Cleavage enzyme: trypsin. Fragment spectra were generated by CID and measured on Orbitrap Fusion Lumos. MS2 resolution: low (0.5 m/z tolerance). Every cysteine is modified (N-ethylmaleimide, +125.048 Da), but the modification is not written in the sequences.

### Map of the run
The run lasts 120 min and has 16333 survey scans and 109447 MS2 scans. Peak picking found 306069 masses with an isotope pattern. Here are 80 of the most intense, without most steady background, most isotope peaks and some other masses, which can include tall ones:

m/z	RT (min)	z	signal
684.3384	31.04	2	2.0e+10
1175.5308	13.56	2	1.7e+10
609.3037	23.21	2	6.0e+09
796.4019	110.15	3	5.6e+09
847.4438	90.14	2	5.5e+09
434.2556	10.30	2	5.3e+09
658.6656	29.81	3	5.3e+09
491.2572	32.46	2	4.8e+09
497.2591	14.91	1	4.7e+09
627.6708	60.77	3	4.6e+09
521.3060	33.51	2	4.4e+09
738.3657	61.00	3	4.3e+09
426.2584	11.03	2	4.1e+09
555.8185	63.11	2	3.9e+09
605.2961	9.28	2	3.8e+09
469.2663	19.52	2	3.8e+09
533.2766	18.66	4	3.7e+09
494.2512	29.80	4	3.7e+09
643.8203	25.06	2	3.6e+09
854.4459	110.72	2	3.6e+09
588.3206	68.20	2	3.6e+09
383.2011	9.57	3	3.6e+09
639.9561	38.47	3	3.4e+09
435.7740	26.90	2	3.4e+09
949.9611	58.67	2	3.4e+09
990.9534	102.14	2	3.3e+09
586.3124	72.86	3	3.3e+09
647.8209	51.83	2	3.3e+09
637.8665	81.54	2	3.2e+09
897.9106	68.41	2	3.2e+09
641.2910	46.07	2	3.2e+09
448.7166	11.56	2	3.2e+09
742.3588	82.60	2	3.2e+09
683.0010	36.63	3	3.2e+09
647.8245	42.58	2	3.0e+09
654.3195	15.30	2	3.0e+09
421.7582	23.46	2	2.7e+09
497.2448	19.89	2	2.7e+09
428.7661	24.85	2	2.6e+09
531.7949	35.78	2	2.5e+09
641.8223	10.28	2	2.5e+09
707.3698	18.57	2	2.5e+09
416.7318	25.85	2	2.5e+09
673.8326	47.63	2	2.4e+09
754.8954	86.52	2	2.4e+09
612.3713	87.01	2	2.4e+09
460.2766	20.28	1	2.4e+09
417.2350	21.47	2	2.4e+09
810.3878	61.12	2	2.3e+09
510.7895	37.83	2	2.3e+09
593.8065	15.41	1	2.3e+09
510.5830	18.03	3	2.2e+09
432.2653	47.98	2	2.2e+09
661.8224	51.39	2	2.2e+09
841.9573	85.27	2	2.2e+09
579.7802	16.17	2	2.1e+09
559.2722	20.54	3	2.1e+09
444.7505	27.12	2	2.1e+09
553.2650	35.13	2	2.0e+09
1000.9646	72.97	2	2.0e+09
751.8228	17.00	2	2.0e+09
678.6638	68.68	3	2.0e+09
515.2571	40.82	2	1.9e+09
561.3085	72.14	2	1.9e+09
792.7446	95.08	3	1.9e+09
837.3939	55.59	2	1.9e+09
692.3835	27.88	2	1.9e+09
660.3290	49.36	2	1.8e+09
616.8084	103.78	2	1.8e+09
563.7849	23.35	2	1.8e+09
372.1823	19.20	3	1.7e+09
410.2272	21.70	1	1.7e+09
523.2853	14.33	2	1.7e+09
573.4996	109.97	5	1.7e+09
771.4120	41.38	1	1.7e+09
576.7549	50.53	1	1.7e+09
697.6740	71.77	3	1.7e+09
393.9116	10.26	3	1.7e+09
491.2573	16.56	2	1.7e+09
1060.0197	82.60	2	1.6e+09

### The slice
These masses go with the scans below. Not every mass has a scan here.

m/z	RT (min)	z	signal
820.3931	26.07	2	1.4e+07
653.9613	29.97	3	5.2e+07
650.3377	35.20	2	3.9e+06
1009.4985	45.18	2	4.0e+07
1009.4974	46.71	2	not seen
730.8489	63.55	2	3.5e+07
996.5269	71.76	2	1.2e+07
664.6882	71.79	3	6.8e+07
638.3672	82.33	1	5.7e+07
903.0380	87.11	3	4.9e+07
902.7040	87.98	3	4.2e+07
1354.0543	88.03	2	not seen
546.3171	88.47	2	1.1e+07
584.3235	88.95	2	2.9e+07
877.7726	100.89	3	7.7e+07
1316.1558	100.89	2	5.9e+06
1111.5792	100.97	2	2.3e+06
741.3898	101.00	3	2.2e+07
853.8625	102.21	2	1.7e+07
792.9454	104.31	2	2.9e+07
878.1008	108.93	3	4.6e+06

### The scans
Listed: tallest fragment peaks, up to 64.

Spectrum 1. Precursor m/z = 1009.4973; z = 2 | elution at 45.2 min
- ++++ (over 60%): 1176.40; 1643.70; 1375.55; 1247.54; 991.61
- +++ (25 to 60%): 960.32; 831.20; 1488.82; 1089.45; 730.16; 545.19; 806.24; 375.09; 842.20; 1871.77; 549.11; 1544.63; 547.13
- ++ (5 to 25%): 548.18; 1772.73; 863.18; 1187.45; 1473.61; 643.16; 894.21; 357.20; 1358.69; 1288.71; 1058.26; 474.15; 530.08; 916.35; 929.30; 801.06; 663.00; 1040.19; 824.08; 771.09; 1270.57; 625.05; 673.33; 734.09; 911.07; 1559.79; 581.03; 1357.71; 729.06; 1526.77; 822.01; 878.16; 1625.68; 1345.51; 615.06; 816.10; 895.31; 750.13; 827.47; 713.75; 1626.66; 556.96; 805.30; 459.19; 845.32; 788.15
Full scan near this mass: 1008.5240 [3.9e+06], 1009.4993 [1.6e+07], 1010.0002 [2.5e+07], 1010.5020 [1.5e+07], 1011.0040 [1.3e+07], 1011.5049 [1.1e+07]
Identified fragments:
mz,ion
375.09,y(3)
474.15,y(4)
545.19,y(5)
673.33,y(6)
730.16,y(7)
831.20,y(8)
960.32,y(9)
1089.45,y(10)
1176.40,y(11)
1247.54,y(12)
1375.55,y(13)
1488.82,y(14)
1559.79,y(15)
459.19,b(4)
530.08,b(5)
643.16,b(6)
842.20,b(8)
929.30,b(9)
1058.26,b(10)
1187.45,b(11)
1345.51,b(13)
1473.61,b(14)
1544.63,b(15)
1643.70,b(16)
1772.73,b(17)
1871.77,b(18)
357.20,y(3)-H2O
822.01,y(16)-H2O++
1625.68,b(16)-H2O
Top candidate: VEETAIQASEETGQAVEVK
Assignment confidence: near certain, 99%
Alternatives: none

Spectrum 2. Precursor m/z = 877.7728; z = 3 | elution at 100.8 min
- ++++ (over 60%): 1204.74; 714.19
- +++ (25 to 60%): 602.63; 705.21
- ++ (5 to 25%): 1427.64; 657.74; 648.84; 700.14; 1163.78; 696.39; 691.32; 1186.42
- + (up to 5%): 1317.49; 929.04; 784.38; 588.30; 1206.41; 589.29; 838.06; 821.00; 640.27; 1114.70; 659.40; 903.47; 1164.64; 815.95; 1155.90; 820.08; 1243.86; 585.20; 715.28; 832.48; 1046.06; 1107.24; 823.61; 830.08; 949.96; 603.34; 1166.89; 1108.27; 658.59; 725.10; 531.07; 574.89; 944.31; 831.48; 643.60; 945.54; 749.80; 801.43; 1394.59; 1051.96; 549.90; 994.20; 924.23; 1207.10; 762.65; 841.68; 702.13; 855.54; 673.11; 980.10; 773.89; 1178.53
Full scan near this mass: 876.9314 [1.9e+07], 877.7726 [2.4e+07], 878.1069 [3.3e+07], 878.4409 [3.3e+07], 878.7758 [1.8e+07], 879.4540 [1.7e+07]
Identified fragments:
mz,ion
903.47,y(8)
1204.74,y(11)
602.63,y(11)++
659.40,y(12)++
657.74,b(13)++
1427.64,b(14)
714.19,b(14)++
1114.70,b(21)++
1163.78,b(22)++
648.84,b(13)-H2O++
705.21,b(14)-H2O++
Top candidate: GSNHSLELGSGQFIPGFEEQLVGTK
Assignment confidence: very likely, 90%
Alternatives: none

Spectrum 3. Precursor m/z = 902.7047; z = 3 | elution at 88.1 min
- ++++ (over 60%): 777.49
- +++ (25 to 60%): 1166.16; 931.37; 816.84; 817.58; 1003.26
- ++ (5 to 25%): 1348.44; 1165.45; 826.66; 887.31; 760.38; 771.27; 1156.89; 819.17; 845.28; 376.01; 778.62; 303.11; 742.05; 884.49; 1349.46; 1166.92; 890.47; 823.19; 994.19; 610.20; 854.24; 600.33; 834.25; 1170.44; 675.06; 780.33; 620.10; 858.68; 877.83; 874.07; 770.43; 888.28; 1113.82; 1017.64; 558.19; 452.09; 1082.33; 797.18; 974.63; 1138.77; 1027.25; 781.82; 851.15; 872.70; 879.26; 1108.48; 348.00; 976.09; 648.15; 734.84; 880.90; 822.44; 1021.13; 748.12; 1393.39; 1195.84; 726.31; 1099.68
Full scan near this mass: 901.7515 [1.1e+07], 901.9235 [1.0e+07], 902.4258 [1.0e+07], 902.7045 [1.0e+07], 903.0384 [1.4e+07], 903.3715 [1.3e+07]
Identified fragments:
mz,ion
648.15,y(11)++
760.38,y(13)++
931.37,y(16)++
1003.26,y(18)++
1166.16,y(20)++
376.01,b(2)
845.28,b(6)
854.24,b(21)+++
1108.48,y(19)-H2O++
1156.89,y(20)-H2O++
348.00,a(2)
Top candidate: CFPCGSGGCPQMGHYADRYPGK
Assignment confidence: very likely, 90%
Alternatives: none

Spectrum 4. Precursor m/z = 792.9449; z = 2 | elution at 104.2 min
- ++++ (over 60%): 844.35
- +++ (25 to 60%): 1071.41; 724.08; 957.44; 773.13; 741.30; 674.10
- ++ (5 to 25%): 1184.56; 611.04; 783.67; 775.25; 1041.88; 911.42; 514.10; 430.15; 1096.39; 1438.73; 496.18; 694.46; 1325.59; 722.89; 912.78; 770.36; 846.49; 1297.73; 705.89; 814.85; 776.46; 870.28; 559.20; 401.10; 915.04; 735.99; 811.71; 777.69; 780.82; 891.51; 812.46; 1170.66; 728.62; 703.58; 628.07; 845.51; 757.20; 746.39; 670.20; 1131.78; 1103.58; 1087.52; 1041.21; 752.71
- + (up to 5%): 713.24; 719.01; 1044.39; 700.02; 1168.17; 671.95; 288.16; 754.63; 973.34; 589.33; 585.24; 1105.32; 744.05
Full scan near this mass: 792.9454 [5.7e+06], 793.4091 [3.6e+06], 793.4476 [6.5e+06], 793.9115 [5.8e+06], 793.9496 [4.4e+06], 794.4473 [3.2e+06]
Identified fragments:
mz,ion
430.15,y(4)
559.20,y(5)
674.10,y(6)
773.13,y(7)
844.35,y(8)
957.44,y(9)
1071.41,y(10)
1184.56,y(11)
1297.73,y(12)
401.10,b(4)
514.10,b(5)
628.07,b(6)
741.30,b(7)
911.42,b(9)
1325.59,b(13)
1438.73,b(14)
496.18,b(5)-H2O
611.04,b(6)-NH3
783.67,precursor-H2O++
845.51,y(8) 13C
Top candidate: TGELLNIAVDEGIIK
Assignment confidence: near certain, 99%
Alternatives: none

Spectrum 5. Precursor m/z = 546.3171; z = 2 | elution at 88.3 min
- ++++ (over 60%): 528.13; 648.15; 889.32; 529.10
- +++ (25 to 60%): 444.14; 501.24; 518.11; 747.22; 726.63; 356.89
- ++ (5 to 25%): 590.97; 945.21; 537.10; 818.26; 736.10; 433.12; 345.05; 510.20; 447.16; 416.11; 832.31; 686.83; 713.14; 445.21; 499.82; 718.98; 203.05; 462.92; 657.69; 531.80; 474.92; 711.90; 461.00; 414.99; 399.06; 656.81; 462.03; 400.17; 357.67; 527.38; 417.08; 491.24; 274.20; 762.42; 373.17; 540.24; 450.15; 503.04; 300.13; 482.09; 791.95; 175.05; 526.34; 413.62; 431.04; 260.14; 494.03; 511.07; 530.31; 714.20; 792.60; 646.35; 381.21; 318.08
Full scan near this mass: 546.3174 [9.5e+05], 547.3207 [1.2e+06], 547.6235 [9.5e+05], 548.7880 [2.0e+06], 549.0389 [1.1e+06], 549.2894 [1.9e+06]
Identified fragments:
mz,ion
260.14,y(2)
373.17,y(3)
444.14,y(4)
501.24,y(5)
747.22,y(7)
818.26,y(8)
889.32,y(9)
203.05,b(2)
345.05,b(4)
590.97,b(6)
718.98,b(8)
832.31,b(9)
945.21,b(10)
175.05,a(2)
648.15,y(6) or b(7)
537.10,precursor-H2O++
445.21,y(4) 13C
Top candidate: AMAAVFGAILK
Assignment confidence: near certain, 99%
Alternatives: none

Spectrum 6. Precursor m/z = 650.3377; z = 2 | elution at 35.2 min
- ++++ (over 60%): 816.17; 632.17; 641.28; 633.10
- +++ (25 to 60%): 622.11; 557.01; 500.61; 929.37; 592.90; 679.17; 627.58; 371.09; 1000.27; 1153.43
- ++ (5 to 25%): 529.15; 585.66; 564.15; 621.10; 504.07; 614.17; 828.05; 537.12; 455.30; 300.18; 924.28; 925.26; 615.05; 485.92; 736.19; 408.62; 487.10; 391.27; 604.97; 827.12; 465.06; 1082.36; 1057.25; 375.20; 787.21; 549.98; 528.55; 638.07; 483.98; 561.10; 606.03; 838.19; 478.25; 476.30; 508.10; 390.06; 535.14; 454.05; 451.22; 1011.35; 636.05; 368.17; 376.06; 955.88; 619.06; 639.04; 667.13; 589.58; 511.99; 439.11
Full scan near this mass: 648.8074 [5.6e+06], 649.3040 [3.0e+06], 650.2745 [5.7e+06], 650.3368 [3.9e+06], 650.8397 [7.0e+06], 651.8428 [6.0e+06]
Identified fragments:
mz,ion
564.15,y(6)
679.17,y(7)
816.17,y(8)
408.62,y(8)++
929.37,y(9)
465.06,y(9)++
1000.27,y(10)
500.61,y(10)++
557.01,y(11)++
592.90,y(12)++
371.09,b(4)
621.10,b(6)
736.19,b(7)
1011.35,b(10)
1082.36,b(11)
1153.43,b(12)
641.28,precursor-H2O++
Top candidate: DAIALHDAGFAAK
Assignment confidence: near certain, 99%
Alternatives: none

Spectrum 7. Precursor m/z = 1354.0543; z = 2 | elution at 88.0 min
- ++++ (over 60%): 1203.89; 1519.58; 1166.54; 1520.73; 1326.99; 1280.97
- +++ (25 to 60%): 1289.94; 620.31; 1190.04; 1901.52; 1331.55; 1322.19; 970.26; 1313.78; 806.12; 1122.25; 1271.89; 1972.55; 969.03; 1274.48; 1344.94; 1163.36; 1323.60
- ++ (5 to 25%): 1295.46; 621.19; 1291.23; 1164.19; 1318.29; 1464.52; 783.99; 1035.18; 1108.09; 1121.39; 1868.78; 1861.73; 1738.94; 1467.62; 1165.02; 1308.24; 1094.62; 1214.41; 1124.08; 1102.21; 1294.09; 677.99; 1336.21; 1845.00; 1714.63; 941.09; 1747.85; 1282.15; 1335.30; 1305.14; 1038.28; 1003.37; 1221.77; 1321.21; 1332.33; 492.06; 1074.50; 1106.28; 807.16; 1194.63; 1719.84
Identified fragments:
mz,ion
620.31,y(5)
806.12,y(7)
969.03,y(8)
1106.28,y(9)
1163.36,y(10)
1519.58,y(13)
1747.85,y(14)
1861.73,y(16)
1003.37,y(18)++
941.09,b(8)-H2O
621.19,y(5) 13C
807.16,y(7) 13C
1164.19,y(10) 13C
1520.73,y(13) 13C
Top candidate: CFPCGSGGCPQMGHYADRYPGK isolated at M+1
Assignment confidence: near certain, 98%
Alternatives: none

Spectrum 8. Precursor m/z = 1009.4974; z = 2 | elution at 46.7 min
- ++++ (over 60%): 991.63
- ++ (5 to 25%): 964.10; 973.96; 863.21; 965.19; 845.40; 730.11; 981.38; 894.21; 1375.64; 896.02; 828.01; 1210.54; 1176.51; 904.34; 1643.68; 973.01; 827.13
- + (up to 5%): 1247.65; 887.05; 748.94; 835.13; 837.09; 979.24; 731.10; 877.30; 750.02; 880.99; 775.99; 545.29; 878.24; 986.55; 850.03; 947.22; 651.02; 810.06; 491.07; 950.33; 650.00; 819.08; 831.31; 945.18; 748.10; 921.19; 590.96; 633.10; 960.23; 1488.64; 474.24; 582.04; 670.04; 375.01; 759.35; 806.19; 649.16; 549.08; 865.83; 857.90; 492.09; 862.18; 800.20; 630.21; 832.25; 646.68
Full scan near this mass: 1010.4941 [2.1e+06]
The same precursor as scan 1, but 2 min later. Recurring here: scan 1's b(16), y(4), y(5), y(8), y(11), y(12), y(13) and y(14).
Identified fragments:
mz,ion
474.24,y(4)
545.29,y(5)
831.31,y(8)
1176.51,y(11)
1247.65,y(12)
1375.64,y(13)
1488.64,y(14)
1643.68,b(16)
Top candidate: VEETAIQASEETGQAVEVK
Assignment confidence: very likely, 90%
Alternatives: none

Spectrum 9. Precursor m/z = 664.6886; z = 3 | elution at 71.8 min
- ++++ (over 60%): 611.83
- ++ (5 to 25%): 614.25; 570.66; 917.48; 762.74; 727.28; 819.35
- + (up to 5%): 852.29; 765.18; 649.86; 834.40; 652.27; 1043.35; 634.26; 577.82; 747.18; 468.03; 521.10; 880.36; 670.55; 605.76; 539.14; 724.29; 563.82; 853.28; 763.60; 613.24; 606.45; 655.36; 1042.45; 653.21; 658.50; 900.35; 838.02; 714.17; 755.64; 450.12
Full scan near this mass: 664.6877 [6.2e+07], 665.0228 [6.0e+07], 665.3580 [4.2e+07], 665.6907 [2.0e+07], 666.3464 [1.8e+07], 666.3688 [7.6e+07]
Identified fragments:
mz,ion
570.66,y(10)++
614.25,y(11)++
727.28,y(13)++
762.74,y(14)++
819.35,y(15)++
917.48,y(17)++
611.83,y(17)+++
468.03,b(5)
652.27,b(7)
852.29,b(9)
634.26,b(7)-H2O
747.18,b(8)-H2O
834.40,b(9)-H2O
653.21,b(7) 13C
853.28,b(9) 13C
Top candidate: GTPVLALISNNEEVAAHTR
Assignment confidence: very likely, 90%
Alternatives: none

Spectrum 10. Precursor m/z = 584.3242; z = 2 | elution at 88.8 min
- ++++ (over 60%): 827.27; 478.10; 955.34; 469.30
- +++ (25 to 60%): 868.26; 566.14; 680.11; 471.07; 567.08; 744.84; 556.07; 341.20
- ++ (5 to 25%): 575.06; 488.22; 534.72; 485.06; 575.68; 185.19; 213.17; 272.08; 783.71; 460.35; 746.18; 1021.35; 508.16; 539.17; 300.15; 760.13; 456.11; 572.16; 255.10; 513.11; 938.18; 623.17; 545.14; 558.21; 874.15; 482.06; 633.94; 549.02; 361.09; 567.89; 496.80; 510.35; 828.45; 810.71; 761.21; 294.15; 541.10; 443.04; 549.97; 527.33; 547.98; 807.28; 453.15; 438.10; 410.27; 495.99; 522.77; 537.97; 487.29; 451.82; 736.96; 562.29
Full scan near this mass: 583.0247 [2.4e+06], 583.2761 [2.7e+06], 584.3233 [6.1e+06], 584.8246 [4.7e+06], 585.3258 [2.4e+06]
Identified fragments:
mz,ion
361.09,y(3)
508.16,y(4)
623.17,y(5)
680.11,y(6)
827.27,y(7)
955.34,y(8)
478.10,y(8)++
534.72,y(9)++
213.17,b(2)
341.20,b(3)
488.22,b(4)
545.14,b(5)
807.28,b(7)
1021.35,b(9)
469.30,y(8)-H2O++
471.07,b(4)-NH3
527.33,b(5)-H2O
185.19,a(2)
575.06,precursor-H2O++
828.45,y(7) 13C
Top candidate: VLQFGDFTLK
Assignment confidence: near certain, 99%
Alternatives: none

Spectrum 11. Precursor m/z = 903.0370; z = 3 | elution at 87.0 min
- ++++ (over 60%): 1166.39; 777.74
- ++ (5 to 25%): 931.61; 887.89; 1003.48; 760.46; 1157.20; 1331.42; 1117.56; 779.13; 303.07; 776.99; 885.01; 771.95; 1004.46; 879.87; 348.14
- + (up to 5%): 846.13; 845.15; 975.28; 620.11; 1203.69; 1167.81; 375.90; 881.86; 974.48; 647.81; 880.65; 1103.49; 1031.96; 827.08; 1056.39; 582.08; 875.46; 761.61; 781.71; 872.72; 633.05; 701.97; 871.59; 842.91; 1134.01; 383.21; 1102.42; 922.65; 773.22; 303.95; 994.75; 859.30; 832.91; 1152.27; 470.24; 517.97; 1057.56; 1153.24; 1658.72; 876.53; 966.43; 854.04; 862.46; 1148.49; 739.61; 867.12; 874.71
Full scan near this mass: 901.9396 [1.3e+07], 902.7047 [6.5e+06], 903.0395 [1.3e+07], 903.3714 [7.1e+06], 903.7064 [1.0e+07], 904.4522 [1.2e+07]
Identified fragments:
mz,ion
620.11,y(5)
582.08,y(10)++
647.81,y(11)++
760.46,y(13)++
931.61,y(16)++
1003.48,y(18)++
1117.56,y(19)++
1166.39,y(20)++
777.74,y(20)+++
375.90,b(2)
845.15,b(6)
827.08,b(6)-H2O
1157.20,y(20)-H2O++ or y(20)-NH3++
Top candidate: CFPCGSGGCPQMGHYADRYPGK isolated at M+1
Assignment confidence: near certain, 99%
Alternatives: none

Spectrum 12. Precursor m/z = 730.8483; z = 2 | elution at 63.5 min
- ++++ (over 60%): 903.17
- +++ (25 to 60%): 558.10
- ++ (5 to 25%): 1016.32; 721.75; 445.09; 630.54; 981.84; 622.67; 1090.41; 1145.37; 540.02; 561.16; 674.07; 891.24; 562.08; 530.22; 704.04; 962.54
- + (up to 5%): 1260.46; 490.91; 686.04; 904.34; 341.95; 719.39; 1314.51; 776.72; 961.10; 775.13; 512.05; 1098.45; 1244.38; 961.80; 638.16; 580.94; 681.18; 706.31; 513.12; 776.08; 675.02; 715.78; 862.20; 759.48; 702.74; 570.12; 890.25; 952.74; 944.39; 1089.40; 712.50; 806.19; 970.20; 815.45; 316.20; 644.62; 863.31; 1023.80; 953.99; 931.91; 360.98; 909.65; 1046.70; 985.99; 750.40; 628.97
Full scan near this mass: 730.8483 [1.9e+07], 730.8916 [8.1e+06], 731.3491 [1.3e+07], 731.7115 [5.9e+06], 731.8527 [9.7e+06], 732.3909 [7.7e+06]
Identified fragments:
mz,ion
806.19,y(6)
903.17,y(7)
1016.32,y(8)
1145.37,y(9)
1244.38,y(10)
622.67,y(10)++
445.09,b(4)
558.10,b(5)
970.20,b(8)
1098.45,b(9)
1314.51,b(11)
540.02,b(5)-H2O
530.22,a(5)
721.75,precursor-H2O++
904.34,y(7) 13C
Top candidate: TDVELPWEQTDK
Assignment confidence: near certain, 99%
Alternatives: none

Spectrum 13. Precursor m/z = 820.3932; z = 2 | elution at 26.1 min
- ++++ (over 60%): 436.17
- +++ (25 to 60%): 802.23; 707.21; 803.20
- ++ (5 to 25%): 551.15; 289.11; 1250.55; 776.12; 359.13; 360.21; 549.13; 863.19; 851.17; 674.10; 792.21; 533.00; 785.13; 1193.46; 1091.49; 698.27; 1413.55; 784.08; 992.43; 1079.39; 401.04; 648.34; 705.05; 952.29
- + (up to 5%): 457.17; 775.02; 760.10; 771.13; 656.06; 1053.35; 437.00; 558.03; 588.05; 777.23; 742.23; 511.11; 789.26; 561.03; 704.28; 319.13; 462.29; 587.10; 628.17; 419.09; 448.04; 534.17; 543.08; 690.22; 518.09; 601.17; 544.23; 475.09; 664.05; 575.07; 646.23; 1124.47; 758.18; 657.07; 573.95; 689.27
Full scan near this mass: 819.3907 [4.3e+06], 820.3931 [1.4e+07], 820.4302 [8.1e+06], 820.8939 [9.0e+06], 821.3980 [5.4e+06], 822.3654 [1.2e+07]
Identified fragments:
mz,ion
319.13,y(3)
448.04,y(4)
549.13,y(5)
863.19,y(8)
1079.39,y(10)
1193.46,y(11)
1250.55,y(12)
1413.55,y(13)
707.21,y(13)++
1091.49,b(10)
Top candidate: LLYGNSESQVTEDGK
Assignment confidence: near certain, 99%
Alternatives: none

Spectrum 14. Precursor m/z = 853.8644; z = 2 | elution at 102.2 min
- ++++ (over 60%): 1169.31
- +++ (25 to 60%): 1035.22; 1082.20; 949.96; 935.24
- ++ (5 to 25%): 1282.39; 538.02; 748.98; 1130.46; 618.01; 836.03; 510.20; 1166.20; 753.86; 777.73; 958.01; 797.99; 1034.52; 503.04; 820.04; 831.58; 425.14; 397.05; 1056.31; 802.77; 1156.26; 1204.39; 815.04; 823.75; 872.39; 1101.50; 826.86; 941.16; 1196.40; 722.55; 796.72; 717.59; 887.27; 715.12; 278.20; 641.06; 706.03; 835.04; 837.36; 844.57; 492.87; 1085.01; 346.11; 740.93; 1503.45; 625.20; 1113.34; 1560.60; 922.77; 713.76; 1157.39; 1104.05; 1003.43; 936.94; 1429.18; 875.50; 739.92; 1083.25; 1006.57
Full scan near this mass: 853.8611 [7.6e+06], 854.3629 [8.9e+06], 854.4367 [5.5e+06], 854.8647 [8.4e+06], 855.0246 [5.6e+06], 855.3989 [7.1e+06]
Identified fragments:
mz,ion
503.04,y(4)
618.01,y(5)
748.98,y(6)
820.04,y(7)
935.24,y(8)
1082.20,y(9)
1169.31,y(10)
1282.39,y(11)
715.12,y(12)++
796.72,y(13)++
425.14,b(4)
538.02,b(5)
625.20,b(6)
887.27,b(8)
958.01,b(9)
1204.39,b(11)
1560.60,b(14)
397.05,a(4)
510.20,a(5)
844.57,precursor-H2O++
1083.25,y(9) 13C
Top candidate: GGYFISFDAMDGCAK
Assignment confidence: near certain, 99%
Alternatives: none

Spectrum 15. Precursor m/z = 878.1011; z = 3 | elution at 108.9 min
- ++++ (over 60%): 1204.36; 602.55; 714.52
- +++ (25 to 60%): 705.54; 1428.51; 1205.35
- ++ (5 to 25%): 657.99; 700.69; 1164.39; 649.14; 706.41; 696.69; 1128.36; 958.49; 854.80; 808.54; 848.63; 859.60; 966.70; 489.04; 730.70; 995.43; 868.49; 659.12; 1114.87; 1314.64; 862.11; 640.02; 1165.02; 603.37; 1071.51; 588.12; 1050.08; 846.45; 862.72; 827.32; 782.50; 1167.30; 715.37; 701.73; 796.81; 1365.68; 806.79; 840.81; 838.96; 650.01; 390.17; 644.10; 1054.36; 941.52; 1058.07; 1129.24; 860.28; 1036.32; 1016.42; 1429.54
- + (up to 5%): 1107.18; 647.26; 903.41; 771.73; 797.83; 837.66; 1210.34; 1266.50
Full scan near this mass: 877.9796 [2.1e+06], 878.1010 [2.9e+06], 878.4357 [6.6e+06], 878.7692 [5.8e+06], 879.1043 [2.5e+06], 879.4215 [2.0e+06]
Relative to scan 2, the neutral mass is about 0.98 Da heavier. Recurring here: scan 2's b(14)++, b(21)++, y(8) and y(11).
Identified fragments:
mz,ion
903.41,y(8)
1204.36,y(11)
1428.51,b(14)
714.52,b(14)++
1114.87,b(21)++
1164.39,b(22)++
1205.35,y(11) 13C
1429.54,b(14) 13C
Top candidate: GSN(+0.98)HSLELGSGQFIPGFEEQLVGTK
Assignment confidence: likely, 65%
Alternatives: GSNHSLELGSGQ(+0.98)FIPGFEEQLVGTK [long shot, 5%]
Positional isomers that this scan does not fully resolve.

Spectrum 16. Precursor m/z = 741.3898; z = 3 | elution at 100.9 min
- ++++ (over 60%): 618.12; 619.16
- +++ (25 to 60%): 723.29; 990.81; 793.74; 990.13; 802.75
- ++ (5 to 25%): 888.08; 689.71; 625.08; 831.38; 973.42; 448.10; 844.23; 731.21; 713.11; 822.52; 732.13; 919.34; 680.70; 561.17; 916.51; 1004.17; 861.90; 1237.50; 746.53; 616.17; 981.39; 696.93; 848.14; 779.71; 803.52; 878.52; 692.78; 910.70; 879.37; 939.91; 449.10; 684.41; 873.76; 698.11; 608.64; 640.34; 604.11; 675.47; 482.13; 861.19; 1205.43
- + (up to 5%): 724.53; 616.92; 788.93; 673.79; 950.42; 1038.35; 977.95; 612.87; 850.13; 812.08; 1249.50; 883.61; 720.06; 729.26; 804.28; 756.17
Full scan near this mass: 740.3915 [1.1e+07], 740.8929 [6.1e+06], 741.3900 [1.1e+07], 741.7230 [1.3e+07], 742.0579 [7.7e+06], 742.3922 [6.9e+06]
Identified fragments:
mz,ion
448.10,y(4)
561.17,y(5)
618.12,y(6)
731.21,y(7)
844.23,y(8)
973.42,y(9)
861.90,y(16)++
990.81,y(19)++
1249.50,b(12)
625.08,b(12)++
689.71,b(13)++
746.53,b(14)++
802.75,b(15)++
888.08,b(17)++
916.51,b(18)++
1038.35,b(20)++
482.13,b(5)-H2O
616.17,b(12)-H2O++
680.70,b(13)-H2O++
822.52,b(16)-H2O++
831.38,b(8)-H2O or b(16)++
981.39,b(19)++ or y(19)-H2O++
449.10,y(4) 13C
Top candidate: IESGIIHVGDEVEILGLGEDK
Assignment confidence: near certain, 99%
Alternatives: none

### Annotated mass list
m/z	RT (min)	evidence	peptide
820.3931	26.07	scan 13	LLYGNSESQVTEDGK
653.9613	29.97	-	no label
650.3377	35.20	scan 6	DAIALHDAGFAAK
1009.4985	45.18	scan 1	VEETAIQASEETGQAVEVK
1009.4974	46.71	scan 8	VEETAIQASEETGQAVEVK
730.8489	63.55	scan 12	TDVELPWEQTDK
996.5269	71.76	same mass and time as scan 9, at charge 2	GTPVLALISNNEEVAAHTR
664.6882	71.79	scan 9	GTPVLALISNNEEVAAHTR
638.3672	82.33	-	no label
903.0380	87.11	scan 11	CFPCGSGGCPQMGHYADRYPGK isolated at M+1
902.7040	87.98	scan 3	CFPCGSGGCPQMGHYADRYPGK
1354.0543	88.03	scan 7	CFPCGSGGCPQMGHYADRYPGK isolated at M+1
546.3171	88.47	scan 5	AMAAVFGAILK
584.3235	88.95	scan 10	VLQFGDFTLK
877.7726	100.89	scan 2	GSNHSLELGSGQFIPGFEEQLVGTK
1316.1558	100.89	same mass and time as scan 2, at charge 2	GSNHSLELGSGQFIPGFEEQLVGTK
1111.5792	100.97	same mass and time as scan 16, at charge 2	IESGIIHVGDEVEILGLGEDK
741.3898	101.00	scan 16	IESGIIHVGDEVEILGLGEDK
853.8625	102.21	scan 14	GGYFISFDAMDGCAK
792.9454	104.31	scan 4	TGELLNIAVDEGIIK
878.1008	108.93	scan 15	GSN(+0.98)HSLELGSGQFIPGFEEQLVGTK (uncertain)